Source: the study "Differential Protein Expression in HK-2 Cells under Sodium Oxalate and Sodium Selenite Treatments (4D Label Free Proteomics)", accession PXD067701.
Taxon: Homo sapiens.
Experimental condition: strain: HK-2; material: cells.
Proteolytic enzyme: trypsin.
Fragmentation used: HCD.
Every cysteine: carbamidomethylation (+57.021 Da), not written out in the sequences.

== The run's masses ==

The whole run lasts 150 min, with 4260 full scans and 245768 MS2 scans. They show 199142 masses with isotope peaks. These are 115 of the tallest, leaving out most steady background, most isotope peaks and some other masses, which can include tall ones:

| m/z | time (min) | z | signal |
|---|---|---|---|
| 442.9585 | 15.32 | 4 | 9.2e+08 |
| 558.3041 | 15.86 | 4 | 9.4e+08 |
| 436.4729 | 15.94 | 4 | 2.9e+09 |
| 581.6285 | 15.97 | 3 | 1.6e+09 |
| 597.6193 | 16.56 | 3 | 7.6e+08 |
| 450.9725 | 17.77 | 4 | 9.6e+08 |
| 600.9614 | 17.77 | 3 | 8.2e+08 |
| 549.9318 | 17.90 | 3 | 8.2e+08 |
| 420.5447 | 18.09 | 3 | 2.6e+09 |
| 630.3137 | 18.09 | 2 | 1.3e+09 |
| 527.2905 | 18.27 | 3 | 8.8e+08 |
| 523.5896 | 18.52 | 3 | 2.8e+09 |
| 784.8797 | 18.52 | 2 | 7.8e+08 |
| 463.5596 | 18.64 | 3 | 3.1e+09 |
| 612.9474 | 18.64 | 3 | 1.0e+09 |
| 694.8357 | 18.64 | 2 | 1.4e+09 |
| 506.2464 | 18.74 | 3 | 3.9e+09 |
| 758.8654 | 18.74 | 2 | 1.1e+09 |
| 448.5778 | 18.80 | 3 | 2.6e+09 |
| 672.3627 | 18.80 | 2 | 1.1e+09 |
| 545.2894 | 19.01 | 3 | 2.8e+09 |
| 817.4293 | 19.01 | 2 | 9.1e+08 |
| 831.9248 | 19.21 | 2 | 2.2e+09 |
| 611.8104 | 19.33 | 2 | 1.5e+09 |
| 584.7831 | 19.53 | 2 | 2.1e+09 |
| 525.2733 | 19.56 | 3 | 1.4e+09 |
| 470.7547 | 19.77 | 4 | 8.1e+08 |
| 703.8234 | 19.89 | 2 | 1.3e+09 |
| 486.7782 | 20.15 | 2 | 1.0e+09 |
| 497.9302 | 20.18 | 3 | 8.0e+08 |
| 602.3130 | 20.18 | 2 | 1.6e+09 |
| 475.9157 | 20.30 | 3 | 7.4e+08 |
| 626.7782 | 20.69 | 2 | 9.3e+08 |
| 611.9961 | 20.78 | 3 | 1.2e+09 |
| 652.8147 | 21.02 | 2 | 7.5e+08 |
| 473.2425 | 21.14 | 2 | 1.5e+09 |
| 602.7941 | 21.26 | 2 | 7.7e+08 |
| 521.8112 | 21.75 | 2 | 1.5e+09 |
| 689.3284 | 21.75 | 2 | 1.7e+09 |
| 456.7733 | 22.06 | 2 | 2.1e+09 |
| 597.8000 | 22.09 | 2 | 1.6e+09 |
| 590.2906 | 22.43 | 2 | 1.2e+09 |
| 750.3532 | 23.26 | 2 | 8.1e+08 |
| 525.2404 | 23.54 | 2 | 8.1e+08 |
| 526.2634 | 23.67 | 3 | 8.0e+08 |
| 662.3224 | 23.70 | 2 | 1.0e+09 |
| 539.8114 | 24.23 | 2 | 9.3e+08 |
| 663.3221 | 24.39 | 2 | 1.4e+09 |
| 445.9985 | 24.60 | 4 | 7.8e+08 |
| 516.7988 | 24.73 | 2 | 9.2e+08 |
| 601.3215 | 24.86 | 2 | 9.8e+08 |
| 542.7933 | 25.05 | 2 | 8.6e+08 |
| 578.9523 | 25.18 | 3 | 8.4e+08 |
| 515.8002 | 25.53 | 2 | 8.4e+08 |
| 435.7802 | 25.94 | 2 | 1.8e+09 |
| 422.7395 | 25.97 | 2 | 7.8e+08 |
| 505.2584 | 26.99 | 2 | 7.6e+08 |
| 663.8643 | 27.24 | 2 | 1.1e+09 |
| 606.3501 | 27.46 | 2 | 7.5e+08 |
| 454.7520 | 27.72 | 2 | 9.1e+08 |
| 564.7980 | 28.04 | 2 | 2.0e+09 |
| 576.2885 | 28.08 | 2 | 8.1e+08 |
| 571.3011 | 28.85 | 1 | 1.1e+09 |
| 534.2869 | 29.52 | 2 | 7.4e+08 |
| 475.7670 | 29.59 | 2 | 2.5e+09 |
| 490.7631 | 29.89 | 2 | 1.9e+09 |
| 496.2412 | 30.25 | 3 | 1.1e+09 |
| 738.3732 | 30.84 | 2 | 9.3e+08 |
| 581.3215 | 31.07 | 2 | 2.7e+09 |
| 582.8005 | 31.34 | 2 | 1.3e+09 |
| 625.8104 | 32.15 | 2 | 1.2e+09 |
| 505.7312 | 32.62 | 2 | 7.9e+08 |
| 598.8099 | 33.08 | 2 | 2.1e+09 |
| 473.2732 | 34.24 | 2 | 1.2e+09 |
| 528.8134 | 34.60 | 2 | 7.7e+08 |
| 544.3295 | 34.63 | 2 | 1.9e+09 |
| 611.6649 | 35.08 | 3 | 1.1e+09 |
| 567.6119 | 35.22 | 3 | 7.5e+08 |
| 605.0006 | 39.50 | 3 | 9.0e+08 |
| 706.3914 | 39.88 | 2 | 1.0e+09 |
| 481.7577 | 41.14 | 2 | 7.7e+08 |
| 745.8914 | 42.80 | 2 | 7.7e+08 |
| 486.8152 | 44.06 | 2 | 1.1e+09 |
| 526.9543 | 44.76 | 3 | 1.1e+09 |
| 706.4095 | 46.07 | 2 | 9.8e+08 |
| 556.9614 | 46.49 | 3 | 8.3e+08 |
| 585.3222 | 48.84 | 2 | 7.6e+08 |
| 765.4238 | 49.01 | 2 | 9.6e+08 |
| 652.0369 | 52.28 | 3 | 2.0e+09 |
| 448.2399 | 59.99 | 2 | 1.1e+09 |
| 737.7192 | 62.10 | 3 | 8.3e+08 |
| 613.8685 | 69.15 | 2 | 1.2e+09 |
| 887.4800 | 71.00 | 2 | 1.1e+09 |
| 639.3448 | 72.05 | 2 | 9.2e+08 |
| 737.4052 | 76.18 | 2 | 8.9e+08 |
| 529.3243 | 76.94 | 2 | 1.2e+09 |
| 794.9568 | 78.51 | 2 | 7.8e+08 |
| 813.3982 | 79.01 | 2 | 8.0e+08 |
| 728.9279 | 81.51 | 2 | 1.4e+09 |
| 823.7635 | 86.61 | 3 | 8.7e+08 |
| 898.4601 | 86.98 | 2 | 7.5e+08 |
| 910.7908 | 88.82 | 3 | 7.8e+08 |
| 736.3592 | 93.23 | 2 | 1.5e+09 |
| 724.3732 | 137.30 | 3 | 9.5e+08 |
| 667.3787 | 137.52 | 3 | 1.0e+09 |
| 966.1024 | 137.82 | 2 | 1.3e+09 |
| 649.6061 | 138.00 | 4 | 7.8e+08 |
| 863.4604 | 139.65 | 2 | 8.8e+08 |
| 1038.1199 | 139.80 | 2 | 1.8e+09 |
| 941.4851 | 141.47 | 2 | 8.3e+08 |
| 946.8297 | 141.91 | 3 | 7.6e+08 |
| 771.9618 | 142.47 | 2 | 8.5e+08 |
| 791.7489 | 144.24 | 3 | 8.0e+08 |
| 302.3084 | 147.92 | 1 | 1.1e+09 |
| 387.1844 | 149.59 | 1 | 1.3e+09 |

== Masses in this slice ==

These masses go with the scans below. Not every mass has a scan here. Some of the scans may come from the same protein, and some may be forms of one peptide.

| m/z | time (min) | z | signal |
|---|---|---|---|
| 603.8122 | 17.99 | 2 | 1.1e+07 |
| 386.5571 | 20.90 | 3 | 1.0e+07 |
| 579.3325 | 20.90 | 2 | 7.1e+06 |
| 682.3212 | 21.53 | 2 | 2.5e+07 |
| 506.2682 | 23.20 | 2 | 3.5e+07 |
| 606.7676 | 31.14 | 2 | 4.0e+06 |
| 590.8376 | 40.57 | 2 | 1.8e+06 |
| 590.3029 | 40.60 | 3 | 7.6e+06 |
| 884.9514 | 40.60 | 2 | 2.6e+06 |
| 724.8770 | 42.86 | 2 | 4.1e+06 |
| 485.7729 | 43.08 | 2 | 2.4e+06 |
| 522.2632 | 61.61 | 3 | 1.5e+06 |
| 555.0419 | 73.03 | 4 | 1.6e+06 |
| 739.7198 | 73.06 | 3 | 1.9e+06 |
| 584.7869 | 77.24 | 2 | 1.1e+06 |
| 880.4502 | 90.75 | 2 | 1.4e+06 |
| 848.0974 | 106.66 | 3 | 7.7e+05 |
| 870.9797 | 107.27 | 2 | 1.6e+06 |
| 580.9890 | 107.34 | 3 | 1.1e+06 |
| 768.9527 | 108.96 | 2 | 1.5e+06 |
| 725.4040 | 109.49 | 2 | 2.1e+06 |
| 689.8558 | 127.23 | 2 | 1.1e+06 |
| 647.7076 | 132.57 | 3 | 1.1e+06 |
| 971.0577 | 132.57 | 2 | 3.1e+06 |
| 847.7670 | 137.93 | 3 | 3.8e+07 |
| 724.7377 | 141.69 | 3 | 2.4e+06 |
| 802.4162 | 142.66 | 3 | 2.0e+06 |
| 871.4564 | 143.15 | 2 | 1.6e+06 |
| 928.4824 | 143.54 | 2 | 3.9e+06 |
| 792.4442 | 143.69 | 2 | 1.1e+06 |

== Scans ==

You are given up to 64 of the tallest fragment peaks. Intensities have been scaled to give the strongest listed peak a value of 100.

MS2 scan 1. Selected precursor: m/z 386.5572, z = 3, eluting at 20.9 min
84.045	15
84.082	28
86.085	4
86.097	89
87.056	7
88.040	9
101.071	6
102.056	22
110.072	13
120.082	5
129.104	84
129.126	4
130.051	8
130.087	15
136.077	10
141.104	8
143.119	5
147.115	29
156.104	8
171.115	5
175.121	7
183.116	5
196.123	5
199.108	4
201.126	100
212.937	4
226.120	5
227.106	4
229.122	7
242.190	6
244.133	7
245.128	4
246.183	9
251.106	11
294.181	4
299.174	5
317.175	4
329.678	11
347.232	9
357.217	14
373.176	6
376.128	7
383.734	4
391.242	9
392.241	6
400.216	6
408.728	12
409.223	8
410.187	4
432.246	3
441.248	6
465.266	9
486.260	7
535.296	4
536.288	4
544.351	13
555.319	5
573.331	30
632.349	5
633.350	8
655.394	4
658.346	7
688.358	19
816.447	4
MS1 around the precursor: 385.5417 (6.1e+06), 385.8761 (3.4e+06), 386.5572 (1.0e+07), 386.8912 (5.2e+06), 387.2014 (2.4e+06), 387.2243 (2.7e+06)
Peptide call: DILKDPETVK, very strong
Marked peaks:
201.126  a2+
86.097  imm L/I
129.104  y1-H2O+
573.331  y5+
147.115  y1+
84.082  imm K-NH3
102.056  imm E
688.358  y6+
84.045  imm E-H2O
130.087  y1-NH3+
357.217  int(LKD)
408.728  y7++
347.232  y3+
465.266  y8++
88.040  a1+
246.183  y2+
229.122  b2+
244.133  int(KD)
242.190  int(LK)
400.216  y7-NH3++
555.319  y5-H2O+
816.447  y7+
227.106  int(PE)
199.108  int(PE-CO)

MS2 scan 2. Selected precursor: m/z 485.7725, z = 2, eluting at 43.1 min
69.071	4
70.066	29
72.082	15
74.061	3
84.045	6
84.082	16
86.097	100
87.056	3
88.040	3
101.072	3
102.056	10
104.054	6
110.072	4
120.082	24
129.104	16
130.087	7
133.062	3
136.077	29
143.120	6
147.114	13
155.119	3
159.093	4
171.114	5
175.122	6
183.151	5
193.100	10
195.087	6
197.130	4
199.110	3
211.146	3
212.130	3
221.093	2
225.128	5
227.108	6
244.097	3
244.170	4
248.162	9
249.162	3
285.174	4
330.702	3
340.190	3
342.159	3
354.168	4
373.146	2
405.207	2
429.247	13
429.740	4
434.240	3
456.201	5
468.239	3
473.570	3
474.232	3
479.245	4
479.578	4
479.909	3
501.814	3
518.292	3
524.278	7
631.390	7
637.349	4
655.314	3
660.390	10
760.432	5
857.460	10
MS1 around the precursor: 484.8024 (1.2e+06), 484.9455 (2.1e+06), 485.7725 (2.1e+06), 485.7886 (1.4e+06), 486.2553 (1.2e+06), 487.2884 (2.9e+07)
Peptide call: LGYIFETK, moderate
Marked peaks:
86.097  imm L/I
136.077  imm Y
120.082  imm F
129.104  y1-H2O+
84.082  imm K-NH3
147.114  y1+
193.100  int(GY-CO)
102.056  imm E
857.460  y7+
248.162  y2+
130.087  y1-NH3+
524.278  y4+
143.120  a2+
84.045  imm E-H2O
171.114  b2+
74.061  imm T
221.093  int(GY)

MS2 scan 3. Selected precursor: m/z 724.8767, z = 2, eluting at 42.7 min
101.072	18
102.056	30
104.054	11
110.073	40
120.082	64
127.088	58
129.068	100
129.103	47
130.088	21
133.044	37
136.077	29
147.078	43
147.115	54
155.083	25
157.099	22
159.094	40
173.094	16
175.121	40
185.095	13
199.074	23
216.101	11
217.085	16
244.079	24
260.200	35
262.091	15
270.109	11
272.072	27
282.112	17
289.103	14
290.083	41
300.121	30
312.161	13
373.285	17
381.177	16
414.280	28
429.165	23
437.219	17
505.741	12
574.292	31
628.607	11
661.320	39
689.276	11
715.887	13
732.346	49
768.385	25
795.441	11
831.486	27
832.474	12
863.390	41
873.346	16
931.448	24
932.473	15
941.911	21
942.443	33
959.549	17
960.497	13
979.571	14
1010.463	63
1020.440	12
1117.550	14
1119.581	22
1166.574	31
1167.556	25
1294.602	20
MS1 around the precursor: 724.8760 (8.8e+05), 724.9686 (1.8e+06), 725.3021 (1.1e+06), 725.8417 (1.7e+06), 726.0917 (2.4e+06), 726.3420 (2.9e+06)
Peptide call: ESLCQNNMVILK, very strong
Marked peaks:
147.115  y1+
129.103  y1-H2O+
133.044  imm C(cam)
260.200  y2+
102.056  a1+
831.486  y7+
199.074  b2-H2O+
1119.581  y9+
130.088  y1-NH3+
101.072  imm Q
959.549  y8+
373.285  y3+
217.085  b2+
312.161  b3-H2O+
104.054  imm M

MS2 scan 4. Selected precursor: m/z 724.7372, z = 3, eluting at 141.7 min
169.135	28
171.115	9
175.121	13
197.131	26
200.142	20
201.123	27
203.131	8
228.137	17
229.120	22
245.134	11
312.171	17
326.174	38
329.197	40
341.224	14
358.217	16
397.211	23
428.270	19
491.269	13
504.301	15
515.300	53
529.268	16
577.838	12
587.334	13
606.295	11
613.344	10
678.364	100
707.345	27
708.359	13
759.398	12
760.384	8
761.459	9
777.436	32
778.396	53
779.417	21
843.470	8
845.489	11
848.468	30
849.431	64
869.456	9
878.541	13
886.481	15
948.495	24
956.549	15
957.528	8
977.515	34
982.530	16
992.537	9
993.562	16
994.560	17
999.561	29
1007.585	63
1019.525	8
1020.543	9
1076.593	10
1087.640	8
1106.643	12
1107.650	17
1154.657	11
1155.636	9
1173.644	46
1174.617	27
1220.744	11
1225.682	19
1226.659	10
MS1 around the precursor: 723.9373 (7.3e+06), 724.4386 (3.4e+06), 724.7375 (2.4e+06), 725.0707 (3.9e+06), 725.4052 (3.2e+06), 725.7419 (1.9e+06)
Peptide call: AVQPKETLQLESAAEVGFVR, weak
Marked peaks:
777.436  y7+
848.468  y8+
175.121  y1+
992.537  y18-H2O++
171.115  b2+
760.384  y7-NH3+

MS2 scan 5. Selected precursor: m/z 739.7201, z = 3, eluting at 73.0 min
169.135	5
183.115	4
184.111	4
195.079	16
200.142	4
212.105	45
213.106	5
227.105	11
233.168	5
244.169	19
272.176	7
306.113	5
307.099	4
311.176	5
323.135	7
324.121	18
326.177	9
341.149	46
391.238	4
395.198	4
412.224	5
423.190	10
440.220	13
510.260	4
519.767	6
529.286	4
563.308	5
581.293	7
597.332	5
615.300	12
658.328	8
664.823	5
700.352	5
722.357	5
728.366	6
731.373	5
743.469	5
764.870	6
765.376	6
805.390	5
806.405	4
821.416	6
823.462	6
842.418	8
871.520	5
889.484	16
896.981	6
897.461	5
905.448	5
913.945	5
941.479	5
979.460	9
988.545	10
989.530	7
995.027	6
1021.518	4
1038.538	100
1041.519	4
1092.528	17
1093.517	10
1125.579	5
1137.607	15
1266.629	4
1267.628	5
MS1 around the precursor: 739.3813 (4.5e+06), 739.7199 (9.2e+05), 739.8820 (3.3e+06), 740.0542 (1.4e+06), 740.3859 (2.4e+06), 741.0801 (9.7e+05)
Peptide call: KGVCDQSFGIHVAELANFPK, strong
Marked peaks:
244.169  y2+
1092.528  b10+
889.484  y8+
615.300  b11++
988.545  y9+
765.376  b14++ 13C
821.416  b15++
764.870  b14++
913.945  b17++
664.823  b12++
563.308  y10++
700.352  b13++
905.448  b17-NH3++
391.238  y3+
Looks chimeric with: NPEVPVNFAEFSK/2 at m/z 739.38, with b2+ 212.105, b3+ 341.149, b4+ 440.220, y4+ 510.260, y6+ 728.366, y8+ 941.479, y9+ 1038.538, y10+ 1137.607

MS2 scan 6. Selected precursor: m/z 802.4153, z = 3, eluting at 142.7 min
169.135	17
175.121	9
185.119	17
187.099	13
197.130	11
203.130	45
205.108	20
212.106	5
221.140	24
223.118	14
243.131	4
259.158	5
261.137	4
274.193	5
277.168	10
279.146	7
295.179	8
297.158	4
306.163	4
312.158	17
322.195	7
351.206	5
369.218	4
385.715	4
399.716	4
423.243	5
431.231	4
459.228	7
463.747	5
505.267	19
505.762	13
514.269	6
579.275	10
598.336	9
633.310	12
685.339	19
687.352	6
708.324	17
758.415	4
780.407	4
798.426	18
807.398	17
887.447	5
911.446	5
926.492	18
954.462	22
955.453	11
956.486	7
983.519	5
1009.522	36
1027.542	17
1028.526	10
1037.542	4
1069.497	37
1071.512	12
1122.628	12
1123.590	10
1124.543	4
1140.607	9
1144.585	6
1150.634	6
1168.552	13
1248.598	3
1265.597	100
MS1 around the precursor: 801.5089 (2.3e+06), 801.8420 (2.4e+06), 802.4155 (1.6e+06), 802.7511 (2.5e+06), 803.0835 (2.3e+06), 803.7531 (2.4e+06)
Peptide call: AIHTFDLQTLPVDFVECLMR, very strong
Marked peaks:
1265.597  y10+
1069.497  y8+
1009.522  b9-H2O+
954.462  y7+
685.339  b6+
505.267  b9-H2O++
926.492  b8+
798.426  b7+
169.135  int(PV-CO)
1027.542  b9+
312.158  int(PVD)
807.398  y6+
708.324  y5+
505.762  b9-NH3++
1168.552  y9+
633.310  y10++
1122.628  b10-H2O+
197.130  int(PV)
1123.590  b10-NH3+
579.275  y4+
175.121  y1+
1140.607  b10+
459.228  int(PVDF)
322.195  b3+
514.269  b9++
423.243  b4+
463.747  b8++
780.407  b7-H2O+
306.163  y2+
399.716  b7++
1248.598  y10-NH3+

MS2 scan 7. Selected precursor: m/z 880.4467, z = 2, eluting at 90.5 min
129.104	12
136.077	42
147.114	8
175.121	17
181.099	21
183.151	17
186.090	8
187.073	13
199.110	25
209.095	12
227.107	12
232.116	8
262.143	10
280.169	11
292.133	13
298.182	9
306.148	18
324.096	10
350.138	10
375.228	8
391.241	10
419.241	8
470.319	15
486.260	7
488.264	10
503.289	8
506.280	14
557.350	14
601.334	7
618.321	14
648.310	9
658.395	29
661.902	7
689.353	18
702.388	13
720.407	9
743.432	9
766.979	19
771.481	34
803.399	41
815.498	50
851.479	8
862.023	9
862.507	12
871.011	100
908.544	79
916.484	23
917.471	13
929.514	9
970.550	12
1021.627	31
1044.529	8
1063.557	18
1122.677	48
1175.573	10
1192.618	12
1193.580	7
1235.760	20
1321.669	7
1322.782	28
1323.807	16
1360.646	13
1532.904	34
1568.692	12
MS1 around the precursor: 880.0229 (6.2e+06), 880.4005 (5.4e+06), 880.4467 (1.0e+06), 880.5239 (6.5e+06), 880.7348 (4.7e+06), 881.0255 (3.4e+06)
Peptide call: ELGVGQMDWGNNLGLR as its M+1 isotope, moderate
Marked peaks:
175.121  y1+
1360.646  y12+
1175.573  y10+
743.432  y7+
929.514  y8+
1044.529  y9+

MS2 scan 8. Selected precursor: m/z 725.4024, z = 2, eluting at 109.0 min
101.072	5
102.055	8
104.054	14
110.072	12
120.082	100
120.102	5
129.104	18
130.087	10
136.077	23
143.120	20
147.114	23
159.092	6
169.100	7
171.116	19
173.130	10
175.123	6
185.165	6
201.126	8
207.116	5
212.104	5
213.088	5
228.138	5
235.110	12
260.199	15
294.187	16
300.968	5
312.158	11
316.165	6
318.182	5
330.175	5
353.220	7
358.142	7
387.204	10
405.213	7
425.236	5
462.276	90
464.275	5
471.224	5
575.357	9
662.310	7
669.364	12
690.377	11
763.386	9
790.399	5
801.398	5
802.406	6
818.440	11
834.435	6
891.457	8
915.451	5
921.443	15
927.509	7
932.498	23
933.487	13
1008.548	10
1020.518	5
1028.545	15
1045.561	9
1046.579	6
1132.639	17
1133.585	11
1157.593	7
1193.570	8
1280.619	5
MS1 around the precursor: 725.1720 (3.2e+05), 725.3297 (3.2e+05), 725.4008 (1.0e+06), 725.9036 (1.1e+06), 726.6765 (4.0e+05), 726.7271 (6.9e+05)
Peptide call: GLFSLNQDIPAFK, very strong
Marked peaks:
120.082  imm F
462.276  y4+
147.114  y1+
932.498  y8+
143.120  a2+
171.116  b2+
129.104  y1-H2O+
294.187  y2+
1028.545  y9-NH3+
235.110  int(FS)
690.377  y6+
818.440  y7+
130.087  y1-NH3+
173.130  int(SL-CO)
387.204  b4-H2O+
575.357  y5+
1045.561  y9+
201.126  int(SL)
169.100  int(PA)
405.213  b4+
316.165  int(PAF)
915.451  y8-NH3+
801.398  y7-NH3+
318.182  b3+
471.224  int(LNQD)
101.072  imm Q

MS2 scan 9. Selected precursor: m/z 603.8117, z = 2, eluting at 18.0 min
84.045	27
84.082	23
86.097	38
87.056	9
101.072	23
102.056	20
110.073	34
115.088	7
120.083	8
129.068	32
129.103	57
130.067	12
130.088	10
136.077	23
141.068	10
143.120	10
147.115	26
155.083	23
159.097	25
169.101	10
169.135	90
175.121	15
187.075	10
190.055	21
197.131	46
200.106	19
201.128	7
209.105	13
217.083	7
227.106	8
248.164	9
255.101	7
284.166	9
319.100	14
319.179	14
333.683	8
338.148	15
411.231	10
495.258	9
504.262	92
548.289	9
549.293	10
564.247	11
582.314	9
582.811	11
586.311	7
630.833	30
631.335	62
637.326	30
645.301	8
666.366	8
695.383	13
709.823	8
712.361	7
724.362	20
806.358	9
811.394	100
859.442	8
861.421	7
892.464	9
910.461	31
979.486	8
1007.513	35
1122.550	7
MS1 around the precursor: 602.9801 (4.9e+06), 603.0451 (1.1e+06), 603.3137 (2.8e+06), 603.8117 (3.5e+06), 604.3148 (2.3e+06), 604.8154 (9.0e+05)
Peptide call: AGAPVSSPEYTK, very strong
Marked peaks:
811.394  y7+
504.262  y9++
129.103  y1-H2O+
1007.513  y9+
129.068  b2+
910.461  y8+
637.326  y5+
84.045  imm E-H2O
147.115  y1+
101.072  a2+
84.082  imm K-NH3
136.077  imm Y
724.362  y6+
102.056  imm E
200.106  b3+
411.231  y3+
130.088  y1-NH3+
248.164  y2+
495.258  y9-H2O++
284.166  int(PVS)
892.464  y8-H2O+

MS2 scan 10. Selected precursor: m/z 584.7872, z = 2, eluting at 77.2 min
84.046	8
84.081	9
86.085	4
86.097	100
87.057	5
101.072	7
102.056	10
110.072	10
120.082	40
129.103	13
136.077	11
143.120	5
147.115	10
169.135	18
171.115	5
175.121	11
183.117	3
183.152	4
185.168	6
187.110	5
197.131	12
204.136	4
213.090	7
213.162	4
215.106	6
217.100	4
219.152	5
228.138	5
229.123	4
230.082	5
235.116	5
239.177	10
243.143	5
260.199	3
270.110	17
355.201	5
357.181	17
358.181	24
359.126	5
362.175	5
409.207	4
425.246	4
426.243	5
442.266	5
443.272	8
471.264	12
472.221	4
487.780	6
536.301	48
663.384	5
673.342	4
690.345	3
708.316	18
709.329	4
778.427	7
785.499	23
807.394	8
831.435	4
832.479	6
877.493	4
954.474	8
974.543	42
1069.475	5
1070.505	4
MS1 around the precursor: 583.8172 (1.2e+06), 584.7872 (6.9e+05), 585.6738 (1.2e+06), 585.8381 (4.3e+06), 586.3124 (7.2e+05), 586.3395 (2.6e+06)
Against scan 6, the neutral mass is about 1236.66 Da lighter. Shared peaks include that scan's y1+, y5+, y6+, y7+ and y8+.
Peptide call: VDFVECLMR, weak
Marked peaks:
86.097  imm L/I
120.082  imm F
708.316  y5+
175.121  y1+
102.056  imm E
84.046  imm E-H2O
807.394  y6+
954.474  y7+
215.106  b2+
1069.475  y8+
187.110  a2+
362.175  b3+

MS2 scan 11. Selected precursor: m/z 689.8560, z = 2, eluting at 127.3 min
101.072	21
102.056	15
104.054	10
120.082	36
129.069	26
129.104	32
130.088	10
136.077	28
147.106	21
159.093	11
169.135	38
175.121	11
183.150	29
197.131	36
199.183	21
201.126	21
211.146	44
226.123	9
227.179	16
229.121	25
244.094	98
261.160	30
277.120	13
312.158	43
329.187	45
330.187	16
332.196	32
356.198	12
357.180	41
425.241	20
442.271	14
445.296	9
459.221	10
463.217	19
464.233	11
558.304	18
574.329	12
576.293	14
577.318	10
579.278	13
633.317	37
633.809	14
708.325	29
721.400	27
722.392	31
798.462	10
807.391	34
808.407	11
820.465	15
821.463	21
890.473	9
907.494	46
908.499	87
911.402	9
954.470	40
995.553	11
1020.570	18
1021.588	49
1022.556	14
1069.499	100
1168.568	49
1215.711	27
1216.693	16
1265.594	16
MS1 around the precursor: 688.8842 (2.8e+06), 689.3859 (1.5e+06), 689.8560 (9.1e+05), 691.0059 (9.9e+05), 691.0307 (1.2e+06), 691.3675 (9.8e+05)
Compared with scan 6, the neutral mass is about 1026.53 Da lighter. The peaks in common include that scan's y4+, y5+, y6+, y7+, y8+, y9+, y10+ and y10++.
Peptide call: LPVDFVECLMR, very strong
Marked peaks:
1069.499  y8+
1168.568  y9+
211.146  b2+
312.158  int(PVD)
954.470  y7+
633.317  y10++
120.082  imm F
807.391  y6+
708.325  y5+
183.150  a2+
425.241  b4+
1265.594  y10+
102.056  imm E
579.278  y4+
175.121  y1+
104.054  imm M

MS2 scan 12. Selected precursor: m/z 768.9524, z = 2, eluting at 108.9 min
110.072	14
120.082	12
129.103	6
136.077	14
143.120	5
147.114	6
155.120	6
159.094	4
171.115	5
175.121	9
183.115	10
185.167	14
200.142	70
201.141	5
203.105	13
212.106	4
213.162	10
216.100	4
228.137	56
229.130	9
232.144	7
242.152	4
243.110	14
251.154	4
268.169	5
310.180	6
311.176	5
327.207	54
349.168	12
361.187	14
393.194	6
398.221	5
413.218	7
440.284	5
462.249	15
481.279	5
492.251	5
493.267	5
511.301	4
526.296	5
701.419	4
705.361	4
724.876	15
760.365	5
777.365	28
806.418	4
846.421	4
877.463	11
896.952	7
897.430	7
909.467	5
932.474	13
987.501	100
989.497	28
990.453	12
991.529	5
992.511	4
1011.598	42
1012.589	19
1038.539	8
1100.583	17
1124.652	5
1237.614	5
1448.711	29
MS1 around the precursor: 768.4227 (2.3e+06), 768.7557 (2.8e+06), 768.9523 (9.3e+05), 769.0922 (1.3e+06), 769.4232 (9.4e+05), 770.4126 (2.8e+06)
Peptide call: GINQLPNVIQALEK, very weak
Marked peaks:
1011.598  y9+
413.218  b4+
129.103  y1-H2O+
147.114  y1+
1124.652  y10+
171.115  b2+
143.120  a2+
526.296  b5+
701.419  y6+

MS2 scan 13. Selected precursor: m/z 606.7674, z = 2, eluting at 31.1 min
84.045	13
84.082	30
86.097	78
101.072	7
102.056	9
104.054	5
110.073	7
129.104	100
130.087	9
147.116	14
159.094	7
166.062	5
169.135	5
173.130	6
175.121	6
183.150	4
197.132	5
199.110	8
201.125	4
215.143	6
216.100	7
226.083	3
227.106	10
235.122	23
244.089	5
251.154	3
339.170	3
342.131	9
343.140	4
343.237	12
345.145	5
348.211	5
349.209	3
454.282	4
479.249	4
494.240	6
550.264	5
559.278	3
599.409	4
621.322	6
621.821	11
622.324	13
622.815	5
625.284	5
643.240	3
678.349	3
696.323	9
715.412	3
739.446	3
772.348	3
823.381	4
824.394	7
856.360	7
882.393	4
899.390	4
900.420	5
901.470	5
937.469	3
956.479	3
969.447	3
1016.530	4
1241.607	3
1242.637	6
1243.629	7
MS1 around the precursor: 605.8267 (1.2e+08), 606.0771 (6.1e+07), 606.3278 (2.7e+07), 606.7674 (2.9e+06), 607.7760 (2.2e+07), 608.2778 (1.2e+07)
Peptide call: ENLCAMGFDR, moderate
Marked peaks:
86.097  imm L/I
84.045  imm E-H2O
696.323  y6+
102.056  a1+
856.360  y7+
216.100  a2+
494.240  y4+
175.121  y1+
625.284  y5+
244.089  b2+
104.054  imm M
226.083  b2-H2O+
969.447  y8+
339.170  b3-H2O+

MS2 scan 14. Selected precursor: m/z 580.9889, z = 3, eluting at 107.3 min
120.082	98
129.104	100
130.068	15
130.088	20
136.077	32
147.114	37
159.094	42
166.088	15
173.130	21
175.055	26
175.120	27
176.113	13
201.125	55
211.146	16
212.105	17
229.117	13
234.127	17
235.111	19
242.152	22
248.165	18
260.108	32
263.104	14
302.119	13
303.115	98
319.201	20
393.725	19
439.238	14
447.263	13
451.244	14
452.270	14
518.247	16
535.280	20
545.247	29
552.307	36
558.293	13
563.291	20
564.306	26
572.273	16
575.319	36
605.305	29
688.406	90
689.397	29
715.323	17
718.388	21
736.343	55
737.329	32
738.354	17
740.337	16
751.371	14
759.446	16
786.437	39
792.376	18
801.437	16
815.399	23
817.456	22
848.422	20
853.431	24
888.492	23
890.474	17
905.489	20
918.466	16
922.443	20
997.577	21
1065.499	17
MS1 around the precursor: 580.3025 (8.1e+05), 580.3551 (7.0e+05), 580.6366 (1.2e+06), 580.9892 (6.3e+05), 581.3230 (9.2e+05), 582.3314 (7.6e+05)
Peptide call: LPNQVWDSIIQQATK, very strong
Marked peaks:
129.104  y1-H2O+
688.406  y6+
159.094  imm W
147.114  y1+
575.319  y5+
853.431  b7+
922.443  b8-H2O+
130.088  y1-NH3+
319.201  y3+
248.165  y2+
211.146  b2+
558.293  y5-NH3+
447.263  y4+

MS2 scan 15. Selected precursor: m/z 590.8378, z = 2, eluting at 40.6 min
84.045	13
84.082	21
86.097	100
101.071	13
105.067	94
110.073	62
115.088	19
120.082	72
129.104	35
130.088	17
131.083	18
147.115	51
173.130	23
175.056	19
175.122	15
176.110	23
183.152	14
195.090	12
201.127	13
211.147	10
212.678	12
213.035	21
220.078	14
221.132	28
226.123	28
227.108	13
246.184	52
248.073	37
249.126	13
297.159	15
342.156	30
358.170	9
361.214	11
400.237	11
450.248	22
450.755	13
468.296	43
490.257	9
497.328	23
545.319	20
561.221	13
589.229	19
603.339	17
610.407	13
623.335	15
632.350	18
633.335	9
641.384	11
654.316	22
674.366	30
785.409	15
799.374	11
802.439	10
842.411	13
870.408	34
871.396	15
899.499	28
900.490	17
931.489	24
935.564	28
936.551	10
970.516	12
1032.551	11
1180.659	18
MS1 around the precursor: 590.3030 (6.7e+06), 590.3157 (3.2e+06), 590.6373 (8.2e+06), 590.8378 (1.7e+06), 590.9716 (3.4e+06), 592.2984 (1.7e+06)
Peptide call: PLAPQALEDVK, very strong
Marked peaks:
86.097  imm L/I
246.184  y2+
147.115  y1+
129.104  y1-H2O+
674.366  y6+
899.499  y8+
654.316  int(PQALED)
450.248  y8++
84.082  imm K-NH3
603.339  y5+
130.088  y1-NH3+
785.409  y7-NH3+
297.159  int(APQ)
183.152  a2+
84.045  imm E-H2O
101.071  imm Q
970.516  y9+
361.214  y3+
211.147  b2+
802.439  y7+
490.257  y4+

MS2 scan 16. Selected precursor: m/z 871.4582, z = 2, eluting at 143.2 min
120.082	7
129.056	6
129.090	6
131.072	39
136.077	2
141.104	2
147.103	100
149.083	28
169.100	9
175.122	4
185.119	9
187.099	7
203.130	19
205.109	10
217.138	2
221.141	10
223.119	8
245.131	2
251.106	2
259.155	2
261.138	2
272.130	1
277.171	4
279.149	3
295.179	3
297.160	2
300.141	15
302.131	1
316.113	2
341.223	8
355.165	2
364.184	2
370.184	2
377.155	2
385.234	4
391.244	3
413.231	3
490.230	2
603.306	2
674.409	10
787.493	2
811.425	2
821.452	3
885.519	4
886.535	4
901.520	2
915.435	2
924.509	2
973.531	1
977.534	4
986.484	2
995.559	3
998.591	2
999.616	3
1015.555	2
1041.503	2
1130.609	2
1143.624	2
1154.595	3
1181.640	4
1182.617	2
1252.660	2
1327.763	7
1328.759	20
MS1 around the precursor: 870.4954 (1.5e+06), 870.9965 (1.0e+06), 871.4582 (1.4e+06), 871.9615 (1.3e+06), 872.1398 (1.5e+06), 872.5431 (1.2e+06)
Peptide call: DGFGLAWAISEYIATK, moderate
Marked peaks:
120.082  imm F
977.534  y9-H2O+
1181.640  y10+
995.559  y9+
136.077  imm Y
1252.660  y11+
811.425  y7+
377.155  b4+
490.230  b5+
924.509  y8+

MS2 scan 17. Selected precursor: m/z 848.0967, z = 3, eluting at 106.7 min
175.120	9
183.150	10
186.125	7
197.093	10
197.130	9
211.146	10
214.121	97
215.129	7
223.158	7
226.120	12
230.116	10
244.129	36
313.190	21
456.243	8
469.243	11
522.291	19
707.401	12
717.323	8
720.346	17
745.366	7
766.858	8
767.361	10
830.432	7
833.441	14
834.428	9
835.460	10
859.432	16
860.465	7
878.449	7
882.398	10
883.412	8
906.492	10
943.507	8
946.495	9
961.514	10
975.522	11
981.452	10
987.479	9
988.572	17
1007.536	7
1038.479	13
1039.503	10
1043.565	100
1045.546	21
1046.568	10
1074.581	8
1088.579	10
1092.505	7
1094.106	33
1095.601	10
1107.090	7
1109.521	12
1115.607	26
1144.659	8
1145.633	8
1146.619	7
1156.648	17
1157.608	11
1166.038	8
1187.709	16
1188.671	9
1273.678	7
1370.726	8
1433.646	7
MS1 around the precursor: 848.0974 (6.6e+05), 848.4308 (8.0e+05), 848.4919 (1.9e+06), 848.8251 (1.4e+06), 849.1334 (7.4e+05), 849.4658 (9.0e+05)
Peptide call: LDINLLDNVVN(deam)CLYHGEGAQQR, very weak; else LDINLLDNVVNCLYHGEGAQQ(deam)R, very weak; else LDINLLDNVVNCLYHGEGAQ(deam)QR, very weak
The peaks do not settle the modification site.
Marked peaks, assuming the first:
767.361  y13++ 13C
987.479  y17++
175.120  y1+
717.323  y12++
456.243  b4+
766.858  y13++
745.366  y7+
1433.646  y12+
1092.505  y19-NH3++

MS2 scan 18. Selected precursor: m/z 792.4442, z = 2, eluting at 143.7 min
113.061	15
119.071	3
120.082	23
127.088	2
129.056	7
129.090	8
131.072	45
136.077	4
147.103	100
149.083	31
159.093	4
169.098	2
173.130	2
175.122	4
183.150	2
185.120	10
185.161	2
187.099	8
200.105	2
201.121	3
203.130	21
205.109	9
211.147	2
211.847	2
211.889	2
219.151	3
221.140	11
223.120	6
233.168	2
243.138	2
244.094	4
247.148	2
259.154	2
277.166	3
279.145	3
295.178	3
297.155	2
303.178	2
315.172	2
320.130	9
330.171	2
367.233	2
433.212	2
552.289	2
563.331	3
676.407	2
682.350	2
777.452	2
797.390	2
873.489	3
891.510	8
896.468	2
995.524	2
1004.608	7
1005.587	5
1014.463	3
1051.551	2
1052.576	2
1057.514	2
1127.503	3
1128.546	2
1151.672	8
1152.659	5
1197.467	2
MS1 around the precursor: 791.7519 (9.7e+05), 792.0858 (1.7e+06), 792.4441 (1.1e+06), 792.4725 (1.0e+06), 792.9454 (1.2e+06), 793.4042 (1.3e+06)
Peptide call: DGFLFLNTLFIQR, strong
Marked peaks:
120.082  imm F
320.130  b3+
1151.672  y9+
891.510  y7+
1004.608  y8+
175.122  y1+
873.489  y7-H2O+
563.331  y4+
777.452  y6+
433.212  b4+
676.407  y5+
303.178  y2+

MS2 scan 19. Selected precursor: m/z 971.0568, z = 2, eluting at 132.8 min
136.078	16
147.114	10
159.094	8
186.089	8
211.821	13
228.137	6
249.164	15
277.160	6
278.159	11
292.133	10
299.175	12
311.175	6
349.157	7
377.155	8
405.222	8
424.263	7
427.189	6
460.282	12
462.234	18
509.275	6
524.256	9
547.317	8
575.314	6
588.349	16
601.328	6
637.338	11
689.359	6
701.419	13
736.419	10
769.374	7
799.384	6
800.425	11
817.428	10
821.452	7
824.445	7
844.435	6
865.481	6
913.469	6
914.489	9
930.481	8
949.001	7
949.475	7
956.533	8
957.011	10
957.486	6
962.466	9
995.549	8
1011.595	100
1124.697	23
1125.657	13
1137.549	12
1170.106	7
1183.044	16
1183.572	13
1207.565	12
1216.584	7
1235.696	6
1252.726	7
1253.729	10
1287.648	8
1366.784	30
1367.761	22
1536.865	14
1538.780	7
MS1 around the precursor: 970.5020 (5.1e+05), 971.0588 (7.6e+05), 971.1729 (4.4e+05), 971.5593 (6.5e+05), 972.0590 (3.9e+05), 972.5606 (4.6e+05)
Peptide call: LYQGINQLPNVIQALEK, very strong
Marked peaks:
1011.595  y9+
1366.784  y12+
462.234  b4+
136.078  imm Y
249.164  a2+
1536.865  y14+
701.419  y6+
460.282  y4+
817.428  b7+
147.114  y1+
1253.729  y11+ 13C
914.489  y16++
824.445  y15-NH3++
1252.726  y11+
1235.696  y11-NH3+
575.314  b5+
689.359  b6+
913.469  b8-NH3+
277.160  b2+

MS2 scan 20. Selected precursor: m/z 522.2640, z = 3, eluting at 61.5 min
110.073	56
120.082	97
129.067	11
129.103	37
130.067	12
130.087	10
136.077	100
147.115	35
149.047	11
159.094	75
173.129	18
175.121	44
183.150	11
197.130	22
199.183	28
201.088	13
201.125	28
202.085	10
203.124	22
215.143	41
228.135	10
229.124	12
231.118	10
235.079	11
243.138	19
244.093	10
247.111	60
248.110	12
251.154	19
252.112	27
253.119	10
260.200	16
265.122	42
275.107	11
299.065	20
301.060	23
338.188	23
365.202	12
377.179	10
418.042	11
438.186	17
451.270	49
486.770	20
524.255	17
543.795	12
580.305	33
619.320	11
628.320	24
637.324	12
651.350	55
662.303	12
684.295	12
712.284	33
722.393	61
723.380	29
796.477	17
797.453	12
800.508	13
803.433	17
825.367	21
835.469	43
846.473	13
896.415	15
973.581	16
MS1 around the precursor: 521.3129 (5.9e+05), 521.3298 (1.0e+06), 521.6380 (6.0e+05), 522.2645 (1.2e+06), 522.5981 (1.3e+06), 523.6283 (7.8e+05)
Peptide call: EYWNHLAAELYR, very strong
Marked peaks:
136.077  imm Y
159.094  imm W
722.393  y6+
110.073  imm H
651.350  y5+
451.270  y3+
175.121  y1+
835.469  y7+
265.122  a2+
215.143  int(EL-CO)
580.305  y4+
712.284  b5-H2O+
252.112  int(NH)
628.320  y10-NH3++
338.188  y2+
825.367  b6-H2O+
486.770  y8++
251.154  int(HL)
243.138  int(EL)
896.415  b7-H2O+
201.088  int(AE)
543.795  y9++
275.107  b2-H2O+

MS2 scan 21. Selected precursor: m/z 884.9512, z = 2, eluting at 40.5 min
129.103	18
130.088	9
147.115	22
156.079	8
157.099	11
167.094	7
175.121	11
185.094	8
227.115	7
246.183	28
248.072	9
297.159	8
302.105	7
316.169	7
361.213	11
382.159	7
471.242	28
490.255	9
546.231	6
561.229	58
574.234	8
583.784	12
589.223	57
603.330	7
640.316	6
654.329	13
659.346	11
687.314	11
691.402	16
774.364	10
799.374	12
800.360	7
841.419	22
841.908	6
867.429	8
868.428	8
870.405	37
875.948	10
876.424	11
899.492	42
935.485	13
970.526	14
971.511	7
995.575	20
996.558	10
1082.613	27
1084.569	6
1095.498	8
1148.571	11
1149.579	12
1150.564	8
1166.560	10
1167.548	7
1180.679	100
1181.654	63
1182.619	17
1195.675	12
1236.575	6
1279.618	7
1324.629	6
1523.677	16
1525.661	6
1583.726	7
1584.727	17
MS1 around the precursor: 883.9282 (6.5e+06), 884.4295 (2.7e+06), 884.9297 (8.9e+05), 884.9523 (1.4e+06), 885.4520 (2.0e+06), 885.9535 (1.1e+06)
Against scan 15, this peptide measures about 588.23 Da heavier. The peaks in common include scan 15's y1+, y2+, y3+, y4+, y5+, y8+ and y9+. Moved by the same mass: scan 15's b2+ to 799.374 (b7+ here).
Peptide call: SCFGHPLAPQALEDVK, very strong
Marked peaks:
1180.679  y11+
561.229  a5+
589.223  b5+
899.492  y8+
870.405  b8+
246.183  y2+
147.115  y1+
841.419  y15++
129.103  y1-H2O+
1523.677  b14+
970.526  y9+
583.784  b11++
799.374  b7+
876.424  p-NH3++
361.213  y3+
875.948  p-H2O++
1166.560  b11+
248.072  b2+
130.088  y1-NH3+
490.255  y4+
297.159  int(APQ)
1095.498  b10+
603.330  y5+
1279.618  b12+
640.316  b12++

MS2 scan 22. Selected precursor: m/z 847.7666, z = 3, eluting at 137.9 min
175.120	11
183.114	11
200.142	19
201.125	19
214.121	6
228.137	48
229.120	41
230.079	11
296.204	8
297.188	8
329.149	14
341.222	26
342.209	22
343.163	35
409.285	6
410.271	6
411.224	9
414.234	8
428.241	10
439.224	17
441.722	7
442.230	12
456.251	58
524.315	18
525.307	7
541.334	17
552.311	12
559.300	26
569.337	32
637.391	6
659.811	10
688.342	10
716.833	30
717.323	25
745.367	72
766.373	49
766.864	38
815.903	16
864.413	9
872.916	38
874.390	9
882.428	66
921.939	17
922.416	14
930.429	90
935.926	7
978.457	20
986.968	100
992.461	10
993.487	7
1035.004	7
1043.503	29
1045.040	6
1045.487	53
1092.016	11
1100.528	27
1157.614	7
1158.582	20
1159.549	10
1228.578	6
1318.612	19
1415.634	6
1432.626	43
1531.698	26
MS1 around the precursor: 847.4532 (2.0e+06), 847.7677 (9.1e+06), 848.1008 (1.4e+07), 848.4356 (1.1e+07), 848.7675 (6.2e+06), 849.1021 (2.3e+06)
Peptide call: LDINLLDNVVNCLYHGEGAQQR, very strong
Marked peaks:
986.968  y17++
930.429  y16++
745.367  y7+
882.428  y8+
456.251  b4+
1045.487  y9+
766.373  y13++
228.137  int(IN)
1432.626  y12+
229.120  b2+
872.916  y15++
343.163  int(DIN)
569.337  b5+
716.833  y12++
1043.503  y18++
1100.528  y19++
1531.698  y13+
559.300  y5+
341.222  int(INL)
342.209  b3+
1158.582  y10+
978.457  y17-NH3++
201.125  a2+
1318.612  y11+
200.142  int(IN-CO)
921.939  y16-NH3++
439.224  b4-NH3+
815.903  y14++
329.149  int(DNV)
552.311  b5-NH3+
442.230  int(LDNV)
230.079  int(DN)
175.120  y1+
1092.016  y19-NH3++
659.811  y11++
688.342  y6+
864.413  y8-H2O+
441.722  y8++
1035.004  y18-NH3++
214.121  int(NV)
1415.634  y12-NH3+

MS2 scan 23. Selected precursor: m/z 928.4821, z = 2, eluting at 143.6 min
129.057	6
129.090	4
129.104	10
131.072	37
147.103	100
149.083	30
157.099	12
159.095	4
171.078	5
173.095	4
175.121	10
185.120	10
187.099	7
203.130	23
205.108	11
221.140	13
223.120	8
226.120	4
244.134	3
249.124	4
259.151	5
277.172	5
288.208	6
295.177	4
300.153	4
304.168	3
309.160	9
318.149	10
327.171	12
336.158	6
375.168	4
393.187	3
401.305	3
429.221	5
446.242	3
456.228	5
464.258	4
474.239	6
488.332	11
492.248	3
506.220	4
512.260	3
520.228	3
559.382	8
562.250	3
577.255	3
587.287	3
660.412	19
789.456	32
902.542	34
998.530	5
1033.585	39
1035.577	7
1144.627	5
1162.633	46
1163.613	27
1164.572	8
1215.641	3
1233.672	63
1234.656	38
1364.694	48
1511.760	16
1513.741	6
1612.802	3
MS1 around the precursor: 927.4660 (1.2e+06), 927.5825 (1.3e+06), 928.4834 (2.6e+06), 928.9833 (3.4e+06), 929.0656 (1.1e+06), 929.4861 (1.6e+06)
Peptide call: GVSTFMAEMLETASILR, very strong
Marked peaks:
1233.672  y11+
1364.694  y12+
1162.633  y10+
1033.585  y9+
902.542  y8+
789.456  y7+
660.412  y6+
1511.760  y13+
157.099  b2+
327.171  b4-H2O+
488.332  y4+
175.121  y1+
318.149  int(STF-H2O)
129.104  a2+
288.208  y2+
474.239  b5-H2O+
336.158  int(STF)
1144.627  y10-H2O+
226.120  b3-H2O+
249.124  int(TF)
464.258  a5+
173.095  int(TA)
244.134  b3+
492.248  b5+
1215.641  y11-H2O+
1612.802  y14+

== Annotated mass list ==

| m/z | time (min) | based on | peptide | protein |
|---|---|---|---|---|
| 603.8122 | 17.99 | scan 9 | AGAPVSSPEYTK | UBE2K |
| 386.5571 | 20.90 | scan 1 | DILKDPETVK | XPO1 |
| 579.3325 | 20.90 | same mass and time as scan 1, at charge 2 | DILKDPETVK | XPO1 |
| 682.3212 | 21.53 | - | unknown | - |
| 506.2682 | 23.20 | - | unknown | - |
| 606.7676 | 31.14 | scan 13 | ENLCAMGFDR (uncertain) | UBE2K, if the peptide is right |
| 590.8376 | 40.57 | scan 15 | PLAPQALEDVK | RHOT2 (or a close relative) |
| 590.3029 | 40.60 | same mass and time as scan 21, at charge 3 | SCFGHPLAPQALEDVK | RHOT2 |
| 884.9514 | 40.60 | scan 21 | SCFGHPLAPQALEDVK | RHOT2 |
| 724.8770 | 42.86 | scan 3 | ESLCQNNMVILK | XPO1 |
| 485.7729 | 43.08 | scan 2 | LGYIFETK (uncertain) | XPO1, if the peptide is right |
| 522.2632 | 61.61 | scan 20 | EYWNHLAAELYR | XPO1 |
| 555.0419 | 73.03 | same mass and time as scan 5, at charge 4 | KGVCDQSFGIHVAELANFPK | MSH2 |
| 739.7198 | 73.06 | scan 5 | KGVCDQSFGIHVAELANFPK | MSH2 |
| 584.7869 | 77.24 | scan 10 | VDFVECLMR (uncertain) | FMNL3 (or a close relative), if the peptide is right |
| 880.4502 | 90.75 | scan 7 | ELGVGQMDWGNNLGLR as its M+1 isotope (uncertain) | - |
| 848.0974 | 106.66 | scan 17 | LDINLLDNVVN(deam)CLYHGEGAQQR (only a guess) | XPO1, if the peptide is right |
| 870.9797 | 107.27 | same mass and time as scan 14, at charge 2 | LPNQVWDSIIQQATK | XPO1 |
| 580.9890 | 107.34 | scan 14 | LPNQVWDSIIQQATK | XPO1 |
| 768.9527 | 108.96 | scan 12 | GINQLPNVIQALEK (only a guess) | MSH2, if the peptide is right |
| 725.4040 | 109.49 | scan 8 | GLFSLNQDIPAFK | XPO1 |
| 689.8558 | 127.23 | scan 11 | LPVDFVECLMR | FMNL3 (or a close relative) |
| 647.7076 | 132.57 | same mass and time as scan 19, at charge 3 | LYQGINQLPNVIQALEK | MSH2 |
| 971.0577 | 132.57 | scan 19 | LYQGINQLPNVIQALEK | MSH2 |
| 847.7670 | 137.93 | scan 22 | LDINLLDNVVNCLYHGEGAQQR | XPO1 |
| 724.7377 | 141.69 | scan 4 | AVQPKETLQLESAAEVGFVR (uncertain) | MSH2, if the peptide is right |
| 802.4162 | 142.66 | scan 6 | AIHTFDLQTLPVDFVECLMR | FMNL3 |
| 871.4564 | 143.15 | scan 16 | DGFGLAWAISEYIATK (uncertain) | MSH2, if the peptide is right |
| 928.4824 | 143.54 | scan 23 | GVSTFMAEMLETASILR | MSH2 |
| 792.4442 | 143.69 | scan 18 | DGFLFLNTLFIQR | RHOT2 |

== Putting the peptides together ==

- Scans 1, 3, 8, 14, 20 and 22: 6 peptides of Exportin-1 (XPO1, O14980). These scans cover residues 23-44, 161-172, 371-382, 660-674, 677-686 and 1000-1012 of its 1071 residues. Scans 2 and 17 may belong here too.
- Scans 5, 19 and 23: 3 peptides of DNA mismatch repair protein Msh2 (MSH2, P43246). These scans cover residues 407-423, 721-737 and 819-838 of its 934 residues. Scans 4, 12 and 16 may belong here too.
- Scans 6 and 11: 2 peptides of Formin-like protein 3 (FMNL3, Q8IVF7). These scans cover residues 664-683 of its 1028 residues. 1 of the peptides could also come from a close relative. Scan 10 may belong here too.
- Scans 15, 18 and 21: 3 peptides of Mitochondrial Rho GTPase 2 (RHOT2, Q8IXI1). These scans cover residues 215-230 and 249-261 of its 618 residues. 1 of the peptides could also come from a close relative.